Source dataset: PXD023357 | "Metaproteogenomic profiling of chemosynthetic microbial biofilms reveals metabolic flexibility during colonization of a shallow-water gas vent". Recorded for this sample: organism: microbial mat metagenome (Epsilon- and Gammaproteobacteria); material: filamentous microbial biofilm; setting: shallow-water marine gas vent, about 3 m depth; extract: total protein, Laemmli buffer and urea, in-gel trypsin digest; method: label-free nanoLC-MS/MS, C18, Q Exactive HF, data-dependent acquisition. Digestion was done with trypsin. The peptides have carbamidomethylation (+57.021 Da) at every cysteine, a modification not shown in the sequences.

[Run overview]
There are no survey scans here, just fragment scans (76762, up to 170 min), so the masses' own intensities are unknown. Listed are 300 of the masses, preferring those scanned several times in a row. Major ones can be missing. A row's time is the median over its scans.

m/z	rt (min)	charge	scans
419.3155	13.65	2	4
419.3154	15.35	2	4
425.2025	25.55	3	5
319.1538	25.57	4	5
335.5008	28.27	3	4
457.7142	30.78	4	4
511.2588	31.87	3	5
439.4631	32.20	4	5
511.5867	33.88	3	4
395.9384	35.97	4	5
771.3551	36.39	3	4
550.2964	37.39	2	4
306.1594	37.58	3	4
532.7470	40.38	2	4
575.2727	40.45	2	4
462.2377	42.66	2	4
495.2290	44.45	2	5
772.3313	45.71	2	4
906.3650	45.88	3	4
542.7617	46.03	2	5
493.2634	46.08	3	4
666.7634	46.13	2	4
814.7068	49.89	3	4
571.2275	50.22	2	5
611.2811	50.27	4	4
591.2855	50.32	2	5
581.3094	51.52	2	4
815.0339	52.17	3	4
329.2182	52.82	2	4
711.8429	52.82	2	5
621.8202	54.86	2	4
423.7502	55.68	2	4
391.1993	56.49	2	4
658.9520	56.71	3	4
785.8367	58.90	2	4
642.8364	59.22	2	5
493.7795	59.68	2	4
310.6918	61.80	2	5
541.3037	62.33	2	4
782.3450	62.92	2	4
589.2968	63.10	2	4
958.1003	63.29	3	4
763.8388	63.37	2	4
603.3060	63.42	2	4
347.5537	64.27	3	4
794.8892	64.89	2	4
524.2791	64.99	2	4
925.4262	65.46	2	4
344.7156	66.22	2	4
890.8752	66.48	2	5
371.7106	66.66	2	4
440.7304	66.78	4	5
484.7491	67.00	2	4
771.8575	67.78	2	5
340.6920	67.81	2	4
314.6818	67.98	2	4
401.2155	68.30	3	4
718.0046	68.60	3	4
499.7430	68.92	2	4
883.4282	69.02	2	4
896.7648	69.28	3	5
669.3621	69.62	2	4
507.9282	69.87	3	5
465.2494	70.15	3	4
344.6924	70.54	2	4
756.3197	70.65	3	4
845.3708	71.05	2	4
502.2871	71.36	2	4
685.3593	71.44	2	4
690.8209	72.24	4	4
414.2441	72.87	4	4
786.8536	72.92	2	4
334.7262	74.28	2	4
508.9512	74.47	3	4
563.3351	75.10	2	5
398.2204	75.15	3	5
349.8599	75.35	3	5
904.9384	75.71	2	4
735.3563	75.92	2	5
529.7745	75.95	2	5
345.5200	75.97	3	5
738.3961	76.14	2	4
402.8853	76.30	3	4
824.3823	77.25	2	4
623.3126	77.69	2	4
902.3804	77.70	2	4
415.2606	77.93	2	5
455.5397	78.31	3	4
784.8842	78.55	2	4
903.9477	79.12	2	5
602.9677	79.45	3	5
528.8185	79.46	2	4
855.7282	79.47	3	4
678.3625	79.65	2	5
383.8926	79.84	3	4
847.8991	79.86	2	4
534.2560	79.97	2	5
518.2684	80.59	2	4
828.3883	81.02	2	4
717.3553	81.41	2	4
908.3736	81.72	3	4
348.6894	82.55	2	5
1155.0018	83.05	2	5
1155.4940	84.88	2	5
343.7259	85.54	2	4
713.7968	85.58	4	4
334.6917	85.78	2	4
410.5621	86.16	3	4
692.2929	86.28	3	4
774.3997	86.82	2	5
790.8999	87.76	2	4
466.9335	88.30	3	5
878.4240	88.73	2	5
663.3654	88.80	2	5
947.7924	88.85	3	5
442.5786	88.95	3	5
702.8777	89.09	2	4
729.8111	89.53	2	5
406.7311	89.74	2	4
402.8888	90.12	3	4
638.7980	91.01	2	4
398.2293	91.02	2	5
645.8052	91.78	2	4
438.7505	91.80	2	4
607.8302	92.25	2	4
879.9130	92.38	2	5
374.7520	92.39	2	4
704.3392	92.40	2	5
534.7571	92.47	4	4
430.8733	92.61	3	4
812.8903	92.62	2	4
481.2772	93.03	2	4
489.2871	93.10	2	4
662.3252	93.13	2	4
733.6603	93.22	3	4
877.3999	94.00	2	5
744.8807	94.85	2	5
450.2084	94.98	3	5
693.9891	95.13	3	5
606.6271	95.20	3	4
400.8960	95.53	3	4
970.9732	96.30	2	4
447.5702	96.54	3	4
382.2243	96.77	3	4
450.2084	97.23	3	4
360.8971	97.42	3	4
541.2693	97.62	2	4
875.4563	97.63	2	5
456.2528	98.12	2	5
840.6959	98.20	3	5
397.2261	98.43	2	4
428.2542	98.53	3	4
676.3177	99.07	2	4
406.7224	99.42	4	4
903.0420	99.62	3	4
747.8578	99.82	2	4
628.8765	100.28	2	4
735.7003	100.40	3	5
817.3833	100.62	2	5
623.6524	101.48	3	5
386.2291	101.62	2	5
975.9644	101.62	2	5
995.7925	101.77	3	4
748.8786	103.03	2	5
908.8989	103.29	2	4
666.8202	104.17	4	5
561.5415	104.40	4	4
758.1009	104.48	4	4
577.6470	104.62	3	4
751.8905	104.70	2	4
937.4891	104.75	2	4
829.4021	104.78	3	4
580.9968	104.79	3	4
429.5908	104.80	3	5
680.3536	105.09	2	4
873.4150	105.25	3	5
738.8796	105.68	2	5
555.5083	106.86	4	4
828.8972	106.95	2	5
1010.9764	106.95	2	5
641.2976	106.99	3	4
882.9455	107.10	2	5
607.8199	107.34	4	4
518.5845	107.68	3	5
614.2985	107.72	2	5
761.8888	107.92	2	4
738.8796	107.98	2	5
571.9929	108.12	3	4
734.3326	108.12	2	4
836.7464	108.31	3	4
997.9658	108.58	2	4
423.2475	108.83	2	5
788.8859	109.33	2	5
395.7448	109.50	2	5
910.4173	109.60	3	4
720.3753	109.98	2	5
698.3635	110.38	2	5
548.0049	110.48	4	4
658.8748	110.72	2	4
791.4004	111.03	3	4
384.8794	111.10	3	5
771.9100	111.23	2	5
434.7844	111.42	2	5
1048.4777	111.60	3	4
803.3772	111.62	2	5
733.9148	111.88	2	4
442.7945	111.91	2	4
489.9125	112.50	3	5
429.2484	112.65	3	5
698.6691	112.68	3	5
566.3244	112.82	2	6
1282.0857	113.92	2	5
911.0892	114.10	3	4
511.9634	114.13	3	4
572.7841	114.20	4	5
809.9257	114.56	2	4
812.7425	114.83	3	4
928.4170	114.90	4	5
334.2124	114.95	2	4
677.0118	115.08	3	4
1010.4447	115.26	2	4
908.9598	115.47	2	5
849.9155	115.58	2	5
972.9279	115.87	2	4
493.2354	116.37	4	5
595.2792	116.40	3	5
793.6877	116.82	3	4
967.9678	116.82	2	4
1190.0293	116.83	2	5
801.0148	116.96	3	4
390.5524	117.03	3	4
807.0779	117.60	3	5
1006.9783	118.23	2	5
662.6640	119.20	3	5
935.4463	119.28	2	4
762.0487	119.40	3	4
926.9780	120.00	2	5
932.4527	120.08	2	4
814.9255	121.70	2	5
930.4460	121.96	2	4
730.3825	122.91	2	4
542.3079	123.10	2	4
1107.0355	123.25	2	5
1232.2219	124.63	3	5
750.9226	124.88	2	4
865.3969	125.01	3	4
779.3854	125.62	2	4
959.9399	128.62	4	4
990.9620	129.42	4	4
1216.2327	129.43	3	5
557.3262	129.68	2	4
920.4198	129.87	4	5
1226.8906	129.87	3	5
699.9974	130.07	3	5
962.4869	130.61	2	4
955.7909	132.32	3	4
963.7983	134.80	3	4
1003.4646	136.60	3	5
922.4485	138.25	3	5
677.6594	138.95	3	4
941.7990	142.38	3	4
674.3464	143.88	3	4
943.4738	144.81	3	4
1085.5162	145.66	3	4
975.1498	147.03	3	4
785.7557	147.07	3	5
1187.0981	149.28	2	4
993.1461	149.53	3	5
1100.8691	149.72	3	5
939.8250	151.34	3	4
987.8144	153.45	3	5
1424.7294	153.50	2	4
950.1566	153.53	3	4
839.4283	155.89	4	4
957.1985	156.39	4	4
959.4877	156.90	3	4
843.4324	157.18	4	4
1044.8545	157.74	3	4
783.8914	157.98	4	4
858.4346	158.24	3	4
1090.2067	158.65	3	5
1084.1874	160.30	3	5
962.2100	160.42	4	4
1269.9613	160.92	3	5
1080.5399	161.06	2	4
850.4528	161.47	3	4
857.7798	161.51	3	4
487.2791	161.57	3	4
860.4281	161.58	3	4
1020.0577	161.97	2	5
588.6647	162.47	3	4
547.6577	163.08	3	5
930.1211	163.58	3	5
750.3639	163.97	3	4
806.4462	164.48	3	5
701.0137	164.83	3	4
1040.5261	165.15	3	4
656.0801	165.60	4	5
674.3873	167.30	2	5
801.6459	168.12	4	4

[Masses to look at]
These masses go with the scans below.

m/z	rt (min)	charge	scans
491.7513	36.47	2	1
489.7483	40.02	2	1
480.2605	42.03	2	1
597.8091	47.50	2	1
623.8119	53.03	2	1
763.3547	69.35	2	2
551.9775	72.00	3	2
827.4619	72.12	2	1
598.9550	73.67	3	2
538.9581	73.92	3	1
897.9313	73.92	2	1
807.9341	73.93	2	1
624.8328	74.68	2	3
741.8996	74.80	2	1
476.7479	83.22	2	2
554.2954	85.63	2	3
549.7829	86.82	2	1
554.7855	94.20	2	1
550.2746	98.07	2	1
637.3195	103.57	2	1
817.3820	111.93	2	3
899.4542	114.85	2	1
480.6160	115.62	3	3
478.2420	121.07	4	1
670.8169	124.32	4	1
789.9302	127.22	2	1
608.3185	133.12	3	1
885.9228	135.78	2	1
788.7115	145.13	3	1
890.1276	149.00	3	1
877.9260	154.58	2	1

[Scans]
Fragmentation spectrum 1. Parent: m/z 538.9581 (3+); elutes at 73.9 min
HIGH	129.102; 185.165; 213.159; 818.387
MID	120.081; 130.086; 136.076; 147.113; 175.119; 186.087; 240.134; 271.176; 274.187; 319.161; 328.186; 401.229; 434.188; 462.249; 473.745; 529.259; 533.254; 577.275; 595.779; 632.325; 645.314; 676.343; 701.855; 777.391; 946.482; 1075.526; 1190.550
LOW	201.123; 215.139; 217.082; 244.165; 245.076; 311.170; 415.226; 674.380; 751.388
Assigned peaks:
147.113 → y1+
319.161 → y3+
434.188 → y4+
533.254 → y5+
632.325 → y6+
818.387 → y8+
946.482 → y9+
473.745 → y9++
1075.526 → y10+
1190.550 → y11+
595.779 → y11++
645.314 → y12++
701.855 → y13++
751.388 → y14++
213.159 → b2+
129.102 → y1-H2O+
130.086 → y1-NH3+
529.259 → y10-H2O++
185.165 → a2+
217.082 → int(DE-CO)
245.076 → int(DE)
328.186 → int(IVD)
Assignment: IVIVDEKGEVVDGDK
Confidence: confident
Not ruled out: -

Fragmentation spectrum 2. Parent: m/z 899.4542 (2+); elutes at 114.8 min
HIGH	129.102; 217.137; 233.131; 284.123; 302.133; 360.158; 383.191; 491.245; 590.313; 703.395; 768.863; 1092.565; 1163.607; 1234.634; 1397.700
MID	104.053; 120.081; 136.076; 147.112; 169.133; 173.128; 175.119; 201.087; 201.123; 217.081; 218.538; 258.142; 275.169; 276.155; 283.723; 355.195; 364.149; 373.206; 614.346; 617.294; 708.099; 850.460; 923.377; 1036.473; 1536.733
Assigned peaks:
147.112 → y1+
276.155 → y2+
491.245 → y4+
590.313 → y5+
703.395 → y6+
850.460 → y7+
1092.565 → y9+
1163.607 → y10+
1234.634 → y11+
1397.700 → y12+
201.087 → b2+
302.133 → b3+
129.102 → y1-H2O+
258.142 → y2-H2O+
284.123 → b3-H2O+
383.191 → b4-H2O+
617.294 → b6-H2O+
173.128 → int(TV-CO)
201.123 → int(TV)
120.081 → imm. F
136.076 → imm. Y
Assignment: EATVYAANQFIVSQEK
Confidence: confident
Not ruled out: -

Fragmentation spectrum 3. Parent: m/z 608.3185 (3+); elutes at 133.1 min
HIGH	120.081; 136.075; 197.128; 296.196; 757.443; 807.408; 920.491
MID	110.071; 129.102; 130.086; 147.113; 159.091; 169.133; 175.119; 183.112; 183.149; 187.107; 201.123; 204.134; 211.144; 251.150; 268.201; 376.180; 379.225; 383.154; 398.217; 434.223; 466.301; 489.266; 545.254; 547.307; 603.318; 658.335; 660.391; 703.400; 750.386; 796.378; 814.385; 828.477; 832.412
Assigned peaks: none
Assignment: not identified

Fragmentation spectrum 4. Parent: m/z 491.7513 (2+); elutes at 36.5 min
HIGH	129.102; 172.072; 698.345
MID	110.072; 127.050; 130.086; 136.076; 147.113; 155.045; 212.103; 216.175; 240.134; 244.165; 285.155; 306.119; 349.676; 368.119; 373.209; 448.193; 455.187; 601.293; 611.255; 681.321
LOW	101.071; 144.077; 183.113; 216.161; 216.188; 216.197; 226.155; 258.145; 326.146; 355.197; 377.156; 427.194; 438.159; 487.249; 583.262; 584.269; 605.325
Assigned peaks:
147.113 → y1+
244.165 → y2+
373.209 → y3+
487.249 → y4+
601.293 → y5+
698.345 → y6+
349.676 → y6++
172.072 → b2+
285.155 → b3+
129.102 → y1-H2O+
130.086 → y1-NH3+
226.155 → y2-H2O+
355.197 → y3-H2O+
584.269 → y5-NH3+
681.321 → y6-NH3+
155.045 → b2-NH3+
144.077 → a2+
212.103 → int(PN)
326.146 → int(PNN)
455.187 → int(PNNE)
Assignment: GNLPNNEPK
Confidence: confident
Not ruled out: -

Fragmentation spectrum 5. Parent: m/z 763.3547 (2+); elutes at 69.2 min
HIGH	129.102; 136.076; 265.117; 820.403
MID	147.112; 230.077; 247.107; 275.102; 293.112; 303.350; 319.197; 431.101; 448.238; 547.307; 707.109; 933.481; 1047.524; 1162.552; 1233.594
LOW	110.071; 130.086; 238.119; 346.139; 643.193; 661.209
Assigned peaks:
147.112 → y1+
319.197 → y3+
448.238 → y4+
547.307 → y5+
820.403 → y8+
933.481 → y9+
1047.524 → y10+
1162.552 → y11+
1233.594 → y12+
293.112 → b2+
129.102 → y1-H2O+
130.086 → y1-NH3+
275.102 → b2-H2O+
346.139 → b3-H2O+
265.117 → a2+
230.077 → int(DN)
136.076 → imm. Y
Assignment: EYADNLGTDVETAK
Confidence: confident
Not ruled out: -

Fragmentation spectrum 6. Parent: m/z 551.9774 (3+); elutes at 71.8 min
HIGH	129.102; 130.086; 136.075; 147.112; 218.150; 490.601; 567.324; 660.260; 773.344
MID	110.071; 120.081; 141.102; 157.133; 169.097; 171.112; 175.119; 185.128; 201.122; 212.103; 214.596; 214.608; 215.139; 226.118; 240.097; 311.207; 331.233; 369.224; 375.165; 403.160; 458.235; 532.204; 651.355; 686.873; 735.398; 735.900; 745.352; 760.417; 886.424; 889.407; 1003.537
Assigned peaks:
147.112 → y1+
218.150 → y2+
331.233 → y3+
760.417 → y7+
1003.537 → y10+
651.355 → y13++
686.873 → y14++
735.398 → y15++
490.601 → y15+++
185.128 → b2+
129.102 → y1-H2O+
130.086 → y1-NH3+
201.122 → y2-NH3+
157.133 → a2+
226.118 → int(PAG)
735.900 → y15++ isotope
Assignment: LAPAGIQGSVGKDD(me)IAK
Confidence: possible
Not ruled out: LAPAGIQGSVGKD(me)DIAK (possible); LAPAGIQGSVGK(me)DDIAK (unlikely)
The site of the modification is ambiguous.

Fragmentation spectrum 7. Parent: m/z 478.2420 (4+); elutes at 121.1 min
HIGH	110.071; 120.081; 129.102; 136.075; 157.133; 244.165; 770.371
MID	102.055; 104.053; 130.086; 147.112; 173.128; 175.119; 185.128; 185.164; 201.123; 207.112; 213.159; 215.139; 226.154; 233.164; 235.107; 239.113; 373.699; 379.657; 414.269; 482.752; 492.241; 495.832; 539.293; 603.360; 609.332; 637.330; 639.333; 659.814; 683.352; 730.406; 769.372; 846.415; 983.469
Assigned peaks:
147.112 → y1+
244.165 → y2+
609.332 → y5+
373.699 → y6++
482.752 → y8++
539.293 → y9++
213.159 → b2+
129.102 → y1-H2O+
130.086 → y1-NH3+
226.154 → y2-H2O+
185.164 → a2+
102.055 → imm. E
110.071 → imm. H
120.081 → imm. F
Assignment: VLENDDFIAFHDLHPK
Confidence: probable
Not ruled out: -

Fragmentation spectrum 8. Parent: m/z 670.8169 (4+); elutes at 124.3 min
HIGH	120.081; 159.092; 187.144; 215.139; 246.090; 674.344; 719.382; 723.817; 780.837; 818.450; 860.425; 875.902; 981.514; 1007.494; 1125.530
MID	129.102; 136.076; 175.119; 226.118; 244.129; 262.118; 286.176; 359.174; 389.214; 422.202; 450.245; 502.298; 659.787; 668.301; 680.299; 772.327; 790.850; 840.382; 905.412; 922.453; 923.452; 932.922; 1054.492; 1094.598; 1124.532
Assigned peaks:
1007.494 → y8+
244.129 → b2+
905.412 → b7+
659.787 → b11++
723.817 → b12++
780.837 → b13++
129.102 → y1-H2O+
226.118 → b2-H2O+
772.327 → b13-NH3++
120.081 → imm. F
136.076 → imm. Y
159.092 → imm. W
Assignment: DKYFVDHPDSNQNISW(diox)GDINRK
Confidence: unlikely
Not ruled out: -

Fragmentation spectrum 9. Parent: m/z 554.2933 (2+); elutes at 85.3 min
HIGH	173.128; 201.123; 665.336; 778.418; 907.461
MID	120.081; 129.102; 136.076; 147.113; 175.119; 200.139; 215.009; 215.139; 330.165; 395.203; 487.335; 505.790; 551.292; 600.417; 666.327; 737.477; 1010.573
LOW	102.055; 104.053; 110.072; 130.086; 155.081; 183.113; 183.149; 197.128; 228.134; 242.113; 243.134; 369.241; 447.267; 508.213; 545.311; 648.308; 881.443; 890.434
Assigned peaks:
175.119 → y1+
395.203 → y3+
551.292 → y5+
665.336 → y6+
778.418 → y7+
907.461 → y8+
201.123 → b2+
330.165 → b3+
648.308 → y6-NH3+
890.434 → y8-NH3+
183.113 → b2-H2O+
173.128 → a2+
200.139 → int(IN-CO)
215.139 → int(LE-CO)
228.134 → int(IN)
243.134 → int(LE)
102.055 → imm. E
136.076 → imm. Y
Assignment: SLEINGVGYR
Confidence: confident
Not ruled out: -

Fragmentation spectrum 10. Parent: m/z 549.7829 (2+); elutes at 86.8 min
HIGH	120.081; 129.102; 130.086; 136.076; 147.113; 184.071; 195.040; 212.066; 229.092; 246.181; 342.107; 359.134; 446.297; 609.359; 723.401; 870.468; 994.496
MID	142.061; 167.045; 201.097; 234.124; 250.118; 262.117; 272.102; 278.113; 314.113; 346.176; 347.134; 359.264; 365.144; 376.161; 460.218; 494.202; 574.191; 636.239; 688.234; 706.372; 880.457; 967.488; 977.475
Assigned peaks:
147.113 → y1+
246.181 → y2+
359.264 → y3+
446.297 → y4+
609.359 → y5+
723.401 → y6+
870.468 → y7+
229.092 → b2+
376.161 → b3+
129.102 → y1-H2O+
130.086 → y1-NH3+
706.372 → y6-NH3+
967.488 → y8-NH3+
212.066 → b2-NH3+
359.134 → b3-NH3+
636.239 → b5-NH3+
201.097 → a2+
234.124 → int(NF-CO)
250.118 → int(NY-CO)
262.117 → int(NF)
278.113 → int(NY)
347.134 → int(NYS-H2O)
365.144 → int(NYS)
120.081 → imm. F
136.076 → imm. Y
Assignment: NNFNYSLVK
Confidence: confident
Not ruled out: -

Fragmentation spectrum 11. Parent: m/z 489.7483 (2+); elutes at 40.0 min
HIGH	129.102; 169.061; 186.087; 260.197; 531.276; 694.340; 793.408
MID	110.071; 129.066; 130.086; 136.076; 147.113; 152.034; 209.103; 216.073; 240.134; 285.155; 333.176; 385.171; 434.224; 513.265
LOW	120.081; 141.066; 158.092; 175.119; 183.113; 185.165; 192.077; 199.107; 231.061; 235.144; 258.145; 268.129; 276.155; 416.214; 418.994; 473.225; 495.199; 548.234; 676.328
Assigned peaks:
147.113 → y1+
276.155 → y2+
333.176 → y3+
434.224 → y4+
531.276 → y5+
694.340 → y6+
793.408 → y7+
186.087 → b2+
285.155 → b3+
129.102 → y1-H2O+
130.086 → y1-NH3+
258.145 → y2-H2O+
416.214 → y4-H2O+
209.103 → y4-NH3++
513.265 → y5-H2O+
676.328 → y6-H2O+
169.061 → b2-NH3+
268.129 → b3-NH3+
158.092 → a2+
199.107 → int(PT)
385.171 → int(PTGE)
136.076 → imm. Y
Assignment: GQVYPTGEK
Confidence: confident
Not ruled out: -

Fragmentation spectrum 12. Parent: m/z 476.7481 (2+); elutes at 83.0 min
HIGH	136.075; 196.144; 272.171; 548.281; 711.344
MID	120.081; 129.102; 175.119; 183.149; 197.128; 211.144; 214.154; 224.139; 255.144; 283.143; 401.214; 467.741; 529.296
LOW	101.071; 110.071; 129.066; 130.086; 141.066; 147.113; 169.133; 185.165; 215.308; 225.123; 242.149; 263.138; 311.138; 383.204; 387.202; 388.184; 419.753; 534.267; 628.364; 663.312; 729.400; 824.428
Assigned peaks:
175.119 → y1+
272.171 → y2+
401.214 → y3+
548.281 → y4+
711.344 → y5+
824.428 → y6+
242.149 → b2+
255.144 → y2-NH3+
383.204 → y3-H2O+
224.139 → b2-H2O+
225.123 → b2-NH3+
387.202 → b3-H2O+
388.184 → b3-NH3+
534.267 → b4-H2O+
663.312 → b5-H2O+
101.071 → a1+
214.154 → a2+
467.741 → prec-H2O++
283.143 → int(YF-CO)
311.138 → int(YF)
120.081 → imm. F
136.075 → imm. Y
Assignment: QLYFEPR
Confidence: confident
Not ruled out: -

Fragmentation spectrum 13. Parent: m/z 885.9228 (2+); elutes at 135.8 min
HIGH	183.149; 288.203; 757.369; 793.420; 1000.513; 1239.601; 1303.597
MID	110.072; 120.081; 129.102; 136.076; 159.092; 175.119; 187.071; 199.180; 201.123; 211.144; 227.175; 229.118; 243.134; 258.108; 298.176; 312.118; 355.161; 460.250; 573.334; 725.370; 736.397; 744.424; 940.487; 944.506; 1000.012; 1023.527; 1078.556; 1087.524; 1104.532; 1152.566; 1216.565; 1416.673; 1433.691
Assigned peaks:
175.119 → y1+
288.203 → y2+
460.250 → y4+
573.334 → y5+
736.397 → y6+
793.420 → y7+
940.487 → y8+
1087.524 → y9+
1216.565 → y10+
1303.597 → y11+
1416.673 → y12+
757.369 → y13++
187.071 → b2+
258.108 → b3+
355.161 → b4+
1023.527 → y9-CH4SO+
1152.566 → y10-CH4SO+
1239.601 → y11-CH4SO+
725.370 → y13-CH4SO++
183.149 → int(PL-CO)
201.123 → int(LS)
211.144 → int(PL)
229.118 → int(DL)
298.176 → int(PLS)
120.081 → imm. F
136.076 → imm. Y
Assignment: ADAPLSEM(ox)FGYIGDLR
Confidence: confident
Not ruled out: -

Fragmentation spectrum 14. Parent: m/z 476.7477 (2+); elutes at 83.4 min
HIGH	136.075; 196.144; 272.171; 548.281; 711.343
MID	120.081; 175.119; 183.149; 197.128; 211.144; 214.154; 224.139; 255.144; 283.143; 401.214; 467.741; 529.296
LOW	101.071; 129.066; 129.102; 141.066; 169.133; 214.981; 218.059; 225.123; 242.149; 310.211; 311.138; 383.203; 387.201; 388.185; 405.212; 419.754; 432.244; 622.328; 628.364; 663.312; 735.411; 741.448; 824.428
Same precursor as scan 12 and at about the same time. Shared peaks include that scan's b2+, y1+, y2+, y3+, y4+, y5+ and y6+.
Assigned peaks:
175.119 → y1+
272.171 → y2+
401.214 → y3+
548.281 → y4+
711.343 → y5+
824.428 → y6+
242.149 → b2+
405.212 → b3+
255.144 → y2-NH3+
383.203 → y3-H2O+
224.139 → b2-H2O+
225.123 → b2-NH3+
387.201 → b3-H2O+
388.185 → b3-NH3+
663.312 → b5-H2O+
101.071 → a1+
214.154 → a2+
467.741 → prec-H2O++
283.143 → int(YF-CO)
311.138 → int(YF)
120.081 → imm. F
136.075 → imm. Y
Assignment: QLYFEPR
Confidence: confident
Not ruled out: -

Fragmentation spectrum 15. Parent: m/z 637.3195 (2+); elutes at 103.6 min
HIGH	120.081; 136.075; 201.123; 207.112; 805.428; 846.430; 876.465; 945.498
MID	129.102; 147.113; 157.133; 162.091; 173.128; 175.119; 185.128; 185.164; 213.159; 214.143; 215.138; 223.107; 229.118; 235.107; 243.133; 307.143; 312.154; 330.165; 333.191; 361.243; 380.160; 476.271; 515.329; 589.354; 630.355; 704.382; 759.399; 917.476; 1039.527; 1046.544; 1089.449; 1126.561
Assigned peaks:
147.113 → y1+
361.243 → y3+
476.271 → y4+
589.354 → y5+
704.382 → y6+
805.428 → y7+
876.465 → y8+
1039.527 → y9+
1126.561 → y10+
235.107 → b2+
129.102 → y1-H2O+
380.160 → b3-H2O+
207.112 → a2+
201.123 → int(N(deam)I-CO)
215.138 → int(TI)
229.118 → int(N(deam)I)
312.154 → int(TN(deam)I-H2O)
330.165 → int(TN(deam)I)
120.081 → imm. F
136.075 → imm. Y
Assignment: FSYATN(deam)IDTIK
Confidence: confident
Not ruled out: -

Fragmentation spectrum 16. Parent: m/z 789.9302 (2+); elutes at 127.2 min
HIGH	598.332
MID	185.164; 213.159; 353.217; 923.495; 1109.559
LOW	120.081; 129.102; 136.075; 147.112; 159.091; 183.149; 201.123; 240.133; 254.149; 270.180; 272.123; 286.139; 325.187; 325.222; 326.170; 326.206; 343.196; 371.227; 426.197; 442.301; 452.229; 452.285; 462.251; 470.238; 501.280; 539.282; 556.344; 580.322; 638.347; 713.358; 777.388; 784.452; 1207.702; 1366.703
Assigned peaks:
147.112 → y1+
501.280 → y4+
598.332 → y5+
713.358 → y6+
923.495 → y8+
462.251 → y8++
1109.559 → y10+
1366.703 → y13+
213.159 → b2+
270.180 → b3+
371.227 → b4+
129.102 → y1-H2O+
353.217 → b4-H2O+
452.285 → b5-H2O+
638.347 → b7-H2O+
185.164 → a2+
201.123 → int(TV)
286.139 → int(VGE)
326.170 → int(PID)
452.229 → int(PPAW)
159.091 → imm. W
Assignment: VLGTVGEPIDPPAWK
Confidence: confident
Not ruled out: -

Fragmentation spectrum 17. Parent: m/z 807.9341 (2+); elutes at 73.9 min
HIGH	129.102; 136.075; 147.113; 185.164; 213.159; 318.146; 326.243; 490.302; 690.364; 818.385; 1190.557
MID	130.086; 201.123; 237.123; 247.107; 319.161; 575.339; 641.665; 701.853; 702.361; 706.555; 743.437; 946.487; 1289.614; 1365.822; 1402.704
Same neutral mass as scan 1, at another charge and at about the same time. The peaks in common include scan 1's b2+, y1+, y3+, y8+, y9+, y11+ and y13++.
Assigned peaks:
147.113 → y1+
319.161 → y3+
818.385 → y8+
946.487 → y9+
1190.557 → y11+
1289.614 → y12+
1402.704 → y13+
701.853 → y13++
213.159 → b2+
326.243 → b3+
129.102 → y1-H2O+
130.086 → y1-NH3+
185.164 → a2+
702.361 → y13++ isotope
Assignment: IVIVDEKGEVVDGDK
Confidence: confident
Not ruled out: -

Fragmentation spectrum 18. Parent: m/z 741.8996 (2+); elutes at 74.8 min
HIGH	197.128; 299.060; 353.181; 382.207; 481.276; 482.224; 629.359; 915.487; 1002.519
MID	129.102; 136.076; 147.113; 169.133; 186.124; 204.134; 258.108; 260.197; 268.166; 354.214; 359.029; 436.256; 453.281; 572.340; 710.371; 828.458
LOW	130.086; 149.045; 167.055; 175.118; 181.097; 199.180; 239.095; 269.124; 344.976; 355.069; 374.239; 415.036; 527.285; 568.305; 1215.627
Assigned peaks:
147.113 → y1+
204.134 → y2+
374.239 → y4+
572.340 → y6+
629.359 → y7+
828.458 → y9+
915.487 → y10+
1002.519 → y11+
1215.627 → y13+
197.128 → b2+
268.166 → b3+
382.207 → b4+
481.276 → b5+
568.305 → b6+
129.102 → y1-H2O+
130.086 → y1-NH3+
186.124 → y2-H2O+
169.133 → a2+
354.214 → a4+
453.281 → a5+
Assignment: (+26)-LGANVSSAQGPTGLGK
Confidence: probable
Not ruled out: -

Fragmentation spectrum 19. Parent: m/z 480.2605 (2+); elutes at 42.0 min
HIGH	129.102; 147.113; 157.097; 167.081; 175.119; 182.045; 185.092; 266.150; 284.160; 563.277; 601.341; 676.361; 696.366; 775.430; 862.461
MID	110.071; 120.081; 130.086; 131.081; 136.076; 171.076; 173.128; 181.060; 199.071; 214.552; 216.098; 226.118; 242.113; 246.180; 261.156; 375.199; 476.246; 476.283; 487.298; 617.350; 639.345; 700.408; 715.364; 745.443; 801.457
Assigned peaks:
147.113 → y1+
261.156 → y2+
375.199 → y3+
476.246 → y4+
563.277 → y5+
676.361 → y6+
775.430 → y7+
862.461 → y8+
185.092 → b2+
284.160 → b3+
129.102 → y1-H2O+
130.086 → y1-NH3+
167.081 → b2-H2O+
266.150 → b3-H2O+
157.097 → a2+
216.098 → int(TN)
Assignment: PSVLSTNNK
Confidence: confident
Not ruled out: -

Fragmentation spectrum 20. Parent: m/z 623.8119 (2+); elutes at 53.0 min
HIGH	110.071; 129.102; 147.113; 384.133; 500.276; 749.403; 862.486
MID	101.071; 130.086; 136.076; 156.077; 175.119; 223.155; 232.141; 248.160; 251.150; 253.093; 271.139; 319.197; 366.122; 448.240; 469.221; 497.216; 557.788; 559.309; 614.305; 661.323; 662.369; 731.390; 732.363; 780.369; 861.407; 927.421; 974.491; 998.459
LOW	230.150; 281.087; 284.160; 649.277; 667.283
Assigned peaks:
175.119 → y1+
232.141 → y2+
732.363 → y7+
861.407 → y8+
974.491 → y9+
614.305 → prec-H2O++
Assignment: VN(deam)GIETAVNDGR with an M+1 precursor
Confidence: likely
Not ruled out: VNGIETAVNDGR with an M+2 precursor (unlikely)
The extra dalton could be deamidation or an isotope peak.

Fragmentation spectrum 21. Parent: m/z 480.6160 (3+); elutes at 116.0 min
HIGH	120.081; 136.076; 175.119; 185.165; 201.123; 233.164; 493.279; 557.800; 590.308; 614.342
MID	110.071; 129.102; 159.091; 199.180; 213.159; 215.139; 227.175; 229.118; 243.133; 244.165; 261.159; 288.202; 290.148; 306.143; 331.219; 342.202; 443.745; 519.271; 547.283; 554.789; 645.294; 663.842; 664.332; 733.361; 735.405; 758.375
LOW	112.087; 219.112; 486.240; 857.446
Assigned peaks: none
Assignment: none found

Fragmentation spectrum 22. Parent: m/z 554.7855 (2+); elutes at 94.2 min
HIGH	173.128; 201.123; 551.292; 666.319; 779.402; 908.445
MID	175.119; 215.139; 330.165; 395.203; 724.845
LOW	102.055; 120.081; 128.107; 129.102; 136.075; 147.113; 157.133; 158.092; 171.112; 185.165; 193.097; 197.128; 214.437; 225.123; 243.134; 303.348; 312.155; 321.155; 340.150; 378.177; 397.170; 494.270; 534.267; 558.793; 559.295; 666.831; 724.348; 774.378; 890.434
Against scan 9, the neutral mass is about 0.98 Da heavier. Shared peaks include that scan's b2+, b3+, y1+, y3+ and y5+. Shifted by that mass: scan 9's y6+ to 666.319, y7+ to 779.402, y8+ to 908.445.
Assigned peaks:
175.119 → y1+
395.203 → y3+
494.270 → y4+
551.292 → y5+
666.319 → y6+
779.402 → y7+
908.445 → y8+
201.123 → b2+
330.165 → b3+
158.092 → y1-NH3+
321.155 → y2-NH3+
378.177 → y3-NH3+
534.267 → y5-NH3+
890.434 → y8-H2O+
312.155 → b3-H2O+
173.128 → a2+
215.139 → int(LE-CO)
225.123 → int(LE-H2O)
243.134 → int(LE)
102.055 → imm. E
136.075 → imm. Y
Assignment: SLEIN(deam)GVGYR
Confidence: confident
Not ruled out: -

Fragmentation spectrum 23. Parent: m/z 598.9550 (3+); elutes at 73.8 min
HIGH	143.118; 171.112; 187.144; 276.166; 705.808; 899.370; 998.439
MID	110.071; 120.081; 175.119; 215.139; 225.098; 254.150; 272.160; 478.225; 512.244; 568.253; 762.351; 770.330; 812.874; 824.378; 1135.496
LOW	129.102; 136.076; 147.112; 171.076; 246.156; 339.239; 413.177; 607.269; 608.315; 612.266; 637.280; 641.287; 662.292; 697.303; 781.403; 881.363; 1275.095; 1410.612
Assigned peaks:
175.119 → y1+
276.166 → y2+
478.225 → y4+
607.269 → y5+
770.330 → y6+
899.370 → y7+
998.439 → y8+
1135.496 → y9+
568.253 → y9++
662.292 → y11++
1410.612 → y12+
705.808 → y12++
762.351 → y13++
812.874 → y14++
171.112 → b2+
272.160 → b3+
881.363 → y7-H2O+
254.150 → b3-H2O+
143.118 → a2+
187.144 → int(IT-CO)
215.139 → int(IT)
225.098 → int(SH)
413.177 → int(STSH)
110.071 → imm. H
136.076 → imm. Y
Assignment: GITISTSHVEYESDTR
Confidence: confident
Not ruled out: -

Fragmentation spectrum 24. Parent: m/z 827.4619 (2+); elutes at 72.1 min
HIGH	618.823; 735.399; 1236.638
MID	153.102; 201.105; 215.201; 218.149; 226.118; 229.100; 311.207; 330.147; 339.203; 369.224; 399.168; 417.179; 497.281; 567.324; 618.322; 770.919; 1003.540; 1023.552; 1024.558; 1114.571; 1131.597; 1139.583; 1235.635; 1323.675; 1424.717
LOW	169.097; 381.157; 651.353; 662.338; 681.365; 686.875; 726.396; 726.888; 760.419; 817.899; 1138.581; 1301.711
Assigned peaks:
218.149 → y2+
760.419 → y7+
1003.540 → y10+
1131.597 → y11+
1301.711 → y13+
651.353 → y13++
686.875 → y14++
735.399 → y15++
770.919 → y16++
1323.675 → b14+
662.338 → b14++
1114.571 → y11-NH3+
726.396 → y15-H2O++
726.888 → y15-NH3++
226.118 → int(PAG)
339.203 → int(PAGI)
Assignment: LAPAGIQGSVGKDD(me)IAK
Confidence: possible
Not ruled out: LAPAGIQGSVGKD(me)DIAK (possible); LAPAGIQGSVGK(me)DDIAK (unlikely)
The site of the modification is ambiguous.

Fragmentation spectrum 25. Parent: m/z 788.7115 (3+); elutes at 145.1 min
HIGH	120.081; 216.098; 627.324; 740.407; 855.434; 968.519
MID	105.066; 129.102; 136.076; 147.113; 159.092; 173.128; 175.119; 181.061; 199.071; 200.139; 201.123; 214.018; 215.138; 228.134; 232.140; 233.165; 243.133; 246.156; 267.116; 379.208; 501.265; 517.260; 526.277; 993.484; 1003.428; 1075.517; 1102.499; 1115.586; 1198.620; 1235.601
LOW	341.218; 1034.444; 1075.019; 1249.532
Assigned peaks:
175.119 → y1+
232.140 → y2+
379.208 → y3+
526.277 → y4+
627.324 → y5+
740.407 → y6+
855.434 → y7+
968.519 → y8+
1115.586 → y9+
1075.019 → y18++
216.098 → b2+
1003.428 → b9+
1102.499 → b10+
1249.532 → b11+
1198.620 → y10-CH4SO+
199.071 → b2-NH3+
215.138 → int(LT)
120.081 → imm. F
1075.517 → y18++ isotope
Assignment: SQTGEQKDEVM(ox)FIDLTFFGR
Confidence: confident
Not ruled out: -

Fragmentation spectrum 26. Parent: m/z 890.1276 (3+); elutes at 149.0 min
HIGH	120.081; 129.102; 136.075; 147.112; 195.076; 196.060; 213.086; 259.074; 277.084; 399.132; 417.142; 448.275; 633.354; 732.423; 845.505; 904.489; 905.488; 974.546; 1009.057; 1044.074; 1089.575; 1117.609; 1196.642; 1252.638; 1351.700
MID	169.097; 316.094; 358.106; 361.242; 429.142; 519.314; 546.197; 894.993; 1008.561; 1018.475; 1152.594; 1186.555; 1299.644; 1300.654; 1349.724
Assigned peaks:
147.112 → y1+
361.242 → y3+
448.275 → y4+
519.314 → y5+
633.354 → y6+
732.423 → y7+
845.505 → y8+
974.546 → y9+
1089.575 → y10+
1252.638 → y11+
1351.700 → y12+
894.993 → y16++
1008.561 → y18++
1044.074 → y19++
1117.609 → y20++
1196.642 → y22++
277.084 → b2+
129.102 → y1-H2O+
213.086 → b2-CH4SO+
259.074 → b2-H2O+
316.094 → b3-H2O+
417.142 → b4-H2O+
1018.475 → b9-H2O+
1186.555 → b11-H2O+
1299.644 → b12-H2O+
169.097 → int(PA)
120.081 → imm. F
136.075 → imm. Y
1009.057 → y18++ isotope
1300.654 → b12-H2O+ isotope
Assignment: EM(ox)GTFANLRPAIVYDELVNASTLK
Confidence: confident
Not ruled out: -

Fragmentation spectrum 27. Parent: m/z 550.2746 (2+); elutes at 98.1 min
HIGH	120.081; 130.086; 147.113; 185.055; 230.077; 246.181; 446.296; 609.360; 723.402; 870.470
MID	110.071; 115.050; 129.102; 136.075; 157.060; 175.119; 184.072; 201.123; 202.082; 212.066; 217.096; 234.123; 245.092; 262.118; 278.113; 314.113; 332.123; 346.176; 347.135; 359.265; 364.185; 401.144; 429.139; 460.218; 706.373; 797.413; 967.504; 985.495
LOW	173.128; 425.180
Relative to scan 10, this peptide measures about 0.98 Da heavier. Recurring here: scan 10's y1+, y2+, y3+, y4+, y5+, y6+ and y7+. Moved by the same mass: that scan's b2+ to 230.077.
Assigned peaks:
147.113 → y1+
246.181 → y2+
359.265 → y3+
446.296 → y4+
609.360 → y5+
723.402 → y6+
870.470 → y7+
985.495 → y8+
230.077 → b2+
129.102 → y1-H2O+
130.086 → y1-NH3+
706.373 → y6-NH3+
212.066 → b2-H2O+
202.082 → a2+
173.128 → int(SL-CO)
201.123 → int(SL)
234.123 → int(FN-CO)
262.118 → int(FN)
278.113 → int(NY)
346.176 → int(YSL-H2O)
364.185 → int(YSL)
425.180 → int(FNY)
120.081 → imm. F
136.075 → imm. Y
Assignment: NN(deam)FNYSLVK
Confidence: probable
Not ruled out: N(deam)NFNYSLVK (unlikely)
The site of the modification is ambiguous.

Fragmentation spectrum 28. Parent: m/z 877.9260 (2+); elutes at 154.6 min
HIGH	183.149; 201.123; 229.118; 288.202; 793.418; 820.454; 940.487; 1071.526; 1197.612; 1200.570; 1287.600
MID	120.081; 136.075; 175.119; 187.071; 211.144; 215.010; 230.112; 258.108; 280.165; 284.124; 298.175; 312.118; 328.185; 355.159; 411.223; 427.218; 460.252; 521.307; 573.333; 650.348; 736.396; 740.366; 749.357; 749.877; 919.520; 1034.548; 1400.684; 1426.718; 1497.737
Compared with scan 13, the neutral mass is about 15.99 Da lighter. Recurring here: scan 13's b4+, y1+, y2+, y4+, y5+, y6+, y7+ and y8+. Shifted by that mass: scan 13's y9+ to 1071.526, y10+ to 1200.570, y11+ to 1287.600, y12+ to 1400.684.
Assigned peaks:
175.119 → y1+
288.202 → y2+
460.252 → y4+
573.333 → y5+
736.396 → y6+
793.418 → y7+
940.487 → y8+
1071.526 → y9+
1200.570 → y10+
1287.600 → y11+
1400.684 → y12+
1497.737 → y13+
187.071 → b2+
258.108 → b3+
355.159 → b4+
740.366 → y13-H2O++
230.112 → a3+
183.149 → int(PL-CO)
201.123 → int(LS)
211.144 → int(PL)
229.118 → int(DL)
280.165 → int(PLS-H2O)
284.124 → int(DAP)
298.175 → int(PLS)
427.218 → int(PLSE)
120.081 → imm. F
136.075 → imm. Y
Assignment: ADAPLSEMFGYIGDLR
Confidence: confident
Not ruled out: -

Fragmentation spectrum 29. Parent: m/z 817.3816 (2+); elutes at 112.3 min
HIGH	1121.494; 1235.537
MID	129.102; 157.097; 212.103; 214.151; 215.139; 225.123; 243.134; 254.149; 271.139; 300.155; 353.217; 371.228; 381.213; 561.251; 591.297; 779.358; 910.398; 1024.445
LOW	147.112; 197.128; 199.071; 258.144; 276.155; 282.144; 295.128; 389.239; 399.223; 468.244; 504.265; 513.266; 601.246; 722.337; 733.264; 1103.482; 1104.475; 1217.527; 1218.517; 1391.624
Assigned peaks:
147.112 → y1+
276.155 → y2+
389.239 → y3+
504.265 → y4+
591.297 → y5+
722.337 → y6+
779.358 → y7+
910.398 → y8+
1024.445 → y9+
1121.494 → y10+
561.251 → y10++
1235.537 → y11+
1391.624 → y13+
243.134 → b2+
300.155 → b3+
399.223 → b4+
513.266 → b5+
129.102 → y1-H2O+
258.144 → y2-H2O+
371.228 → y3-H2O+
1103.482 → y10-H2O+
1104.475 → y10-NH3+
1217.527 → y11-H2O+
1218.517 → y11-NH3+
225.123 → b2-H2O+
282.144 → b3-H2O+
381.213 → b4-H2O+
215.139 → a2+
157.097 → int(GV)
212.103 → int(NP)
271.139 → int(GVN)
Assignment: ELGVNPNMGMSDLEK
Confidence: confident
Not ruled out: -

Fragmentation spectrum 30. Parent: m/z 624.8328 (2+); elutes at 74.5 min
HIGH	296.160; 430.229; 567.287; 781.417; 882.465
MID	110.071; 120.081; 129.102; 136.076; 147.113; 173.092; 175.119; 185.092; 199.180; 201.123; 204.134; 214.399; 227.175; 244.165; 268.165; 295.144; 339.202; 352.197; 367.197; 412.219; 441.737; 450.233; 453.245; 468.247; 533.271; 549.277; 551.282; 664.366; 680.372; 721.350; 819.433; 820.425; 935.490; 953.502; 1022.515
Assigned peaks:
147.113 → y1+
204.134 → y2+
430.229 → y4+
567.287 → y5+
680.372 → y6+
781.417 → y7+
882.465 → y8+
441.737 → y8++
953.502 → y9+
296.160 → b3+
367.197 → b4+
468.247 → b5+
819.433 → b8+
129.102 → y1-H2O+
412.219 → y4-H2O+
549.277 → y5-H2O+
935.490 → y9-H2O+
450.233 → b5-H2O+
551.282 → b6-H2O+
664.366 → b7-H2O+
268.165 → a3+
339.202 → a4+
173.092 → int(AT)
352.197 → int(TIH)
453.245 → int(TTIH)
110.071 → imm. H
Assignment: (pyro)-QALATTIHPEGK
Confidence: confident
Not ruled out: -

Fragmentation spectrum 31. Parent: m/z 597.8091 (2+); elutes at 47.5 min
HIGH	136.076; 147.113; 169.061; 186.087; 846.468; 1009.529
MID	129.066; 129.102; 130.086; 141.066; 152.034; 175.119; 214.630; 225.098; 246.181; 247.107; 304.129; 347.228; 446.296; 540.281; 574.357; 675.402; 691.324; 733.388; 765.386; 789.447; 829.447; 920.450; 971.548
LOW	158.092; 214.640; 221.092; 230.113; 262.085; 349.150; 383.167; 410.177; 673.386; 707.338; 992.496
Assigned peaks:
147.113 → y1+
246.181 → y2+
347.228 → y3+
446.296 → y4+
574.357 → y5+
675.402 → y6+
789.447 → y7+
846.468 → y8+
1009.529 → y9+
186.087 → b2+
349.150 → b3+
129.102 → y1-H2O+
130.086 → y1-NH3+
829.447 → y8-NH3+
992.496 → y9-NH3+
169.061 → b2-NH3+
158.092 → a2+
221.092 → int(YG)
230.113 → int(TQ)
136.076 → imm. Y
Assignment: GQYGNTQVTVK
Confidence: confident
Not ruled out: -

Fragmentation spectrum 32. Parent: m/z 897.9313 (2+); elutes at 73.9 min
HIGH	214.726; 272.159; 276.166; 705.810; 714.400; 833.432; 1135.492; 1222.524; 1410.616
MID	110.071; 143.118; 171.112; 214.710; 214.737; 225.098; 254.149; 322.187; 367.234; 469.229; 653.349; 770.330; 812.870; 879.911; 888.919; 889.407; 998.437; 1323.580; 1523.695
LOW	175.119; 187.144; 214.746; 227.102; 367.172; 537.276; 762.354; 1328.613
The same neutral mass as scan 23, in a different charge state and at about the same time. Recurring here: that scan's y2+, y6+, y8+, y9+, y12+, y12++, y13++ and y14++.
Assigned peaks:
175.119 → y1+
276.166 → y2+
770.330 → y6+
998.437 → y8+
1135.492 → y9+
1222.524 → y10+
1323.580 → y11+
1410.616 → y12+
705.810 → y12++
1523.695 → y13+
762.354 → y13++
812.870 → y14++
171.112 → b2+
272.159 → b3+
254.149 → b3-H2O+
367.234 → b4-H2O+
143.118 → a2+
888.919 → prec-H2O++
889.407 → prec-NH3++
225.098 → int(SH)
110.071 → imm. H
Assignment: GITISTSHVEYESDTR
Confidence: confident
Not ruled out: -

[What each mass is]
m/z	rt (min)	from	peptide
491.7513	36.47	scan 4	GNLPNNEPK
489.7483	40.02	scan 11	GQVYPTGEK
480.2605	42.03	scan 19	PSVLSTNNK
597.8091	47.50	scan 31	GQYGNTQVTVK
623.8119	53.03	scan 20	VN(deam)GIETAVNDGR with an M+1 precursor (uncertain)
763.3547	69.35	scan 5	EYADNLGTDVETAK
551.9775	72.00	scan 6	LAPAGIQGSVGKDD(me)IAK (site uncertain)
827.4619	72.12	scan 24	LAPAGIQGSVGKDD(me)IAK (site uncertain)
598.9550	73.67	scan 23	GITISTSHVEYESDTR
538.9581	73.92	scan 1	IVIVDEKGEVVDGDK
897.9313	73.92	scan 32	GITISTSHVEYESDTR
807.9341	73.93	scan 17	IVIVDEKGEVVDGDK
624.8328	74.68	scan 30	(pyro)-QALATTIHPEGK
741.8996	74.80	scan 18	(+26)-LGANVSSAQGPTGLGK
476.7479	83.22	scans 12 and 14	QLYFEPR
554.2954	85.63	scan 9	SLEINGVGYR
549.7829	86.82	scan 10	NNFNYSLVK
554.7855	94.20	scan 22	SLEIN(deam)GVGYR
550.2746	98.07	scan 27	NN(deam)FNYSLVK (site uncertain)
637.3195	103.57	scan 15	FSYATN(deam)IDTIK
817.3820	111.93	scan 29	ELGVNPNMGMSDLEK
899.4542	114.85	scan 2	EATVYAANQFIVSQEK
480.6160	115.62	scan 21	unknown
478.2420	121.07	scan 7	VLENDDFIAFHDLHPK
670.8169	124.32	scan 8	DKYFVDHPDSNQNISW(diox)GDINRK (only a guess)
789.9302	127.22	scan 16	VLGTVGEPIDPPAWK
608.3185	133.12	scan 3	unknown
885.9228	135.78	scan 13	ADAPLSEM(ox)FGYIGDLR
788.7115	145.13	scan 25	SQTGEQKDEVM(ox)FIDLTFFGR
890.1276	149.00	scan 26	EM(ox)GTFANLRPAIVYDELVNASTLK
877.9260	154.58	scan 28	ADAPLSEMFGYIGDLR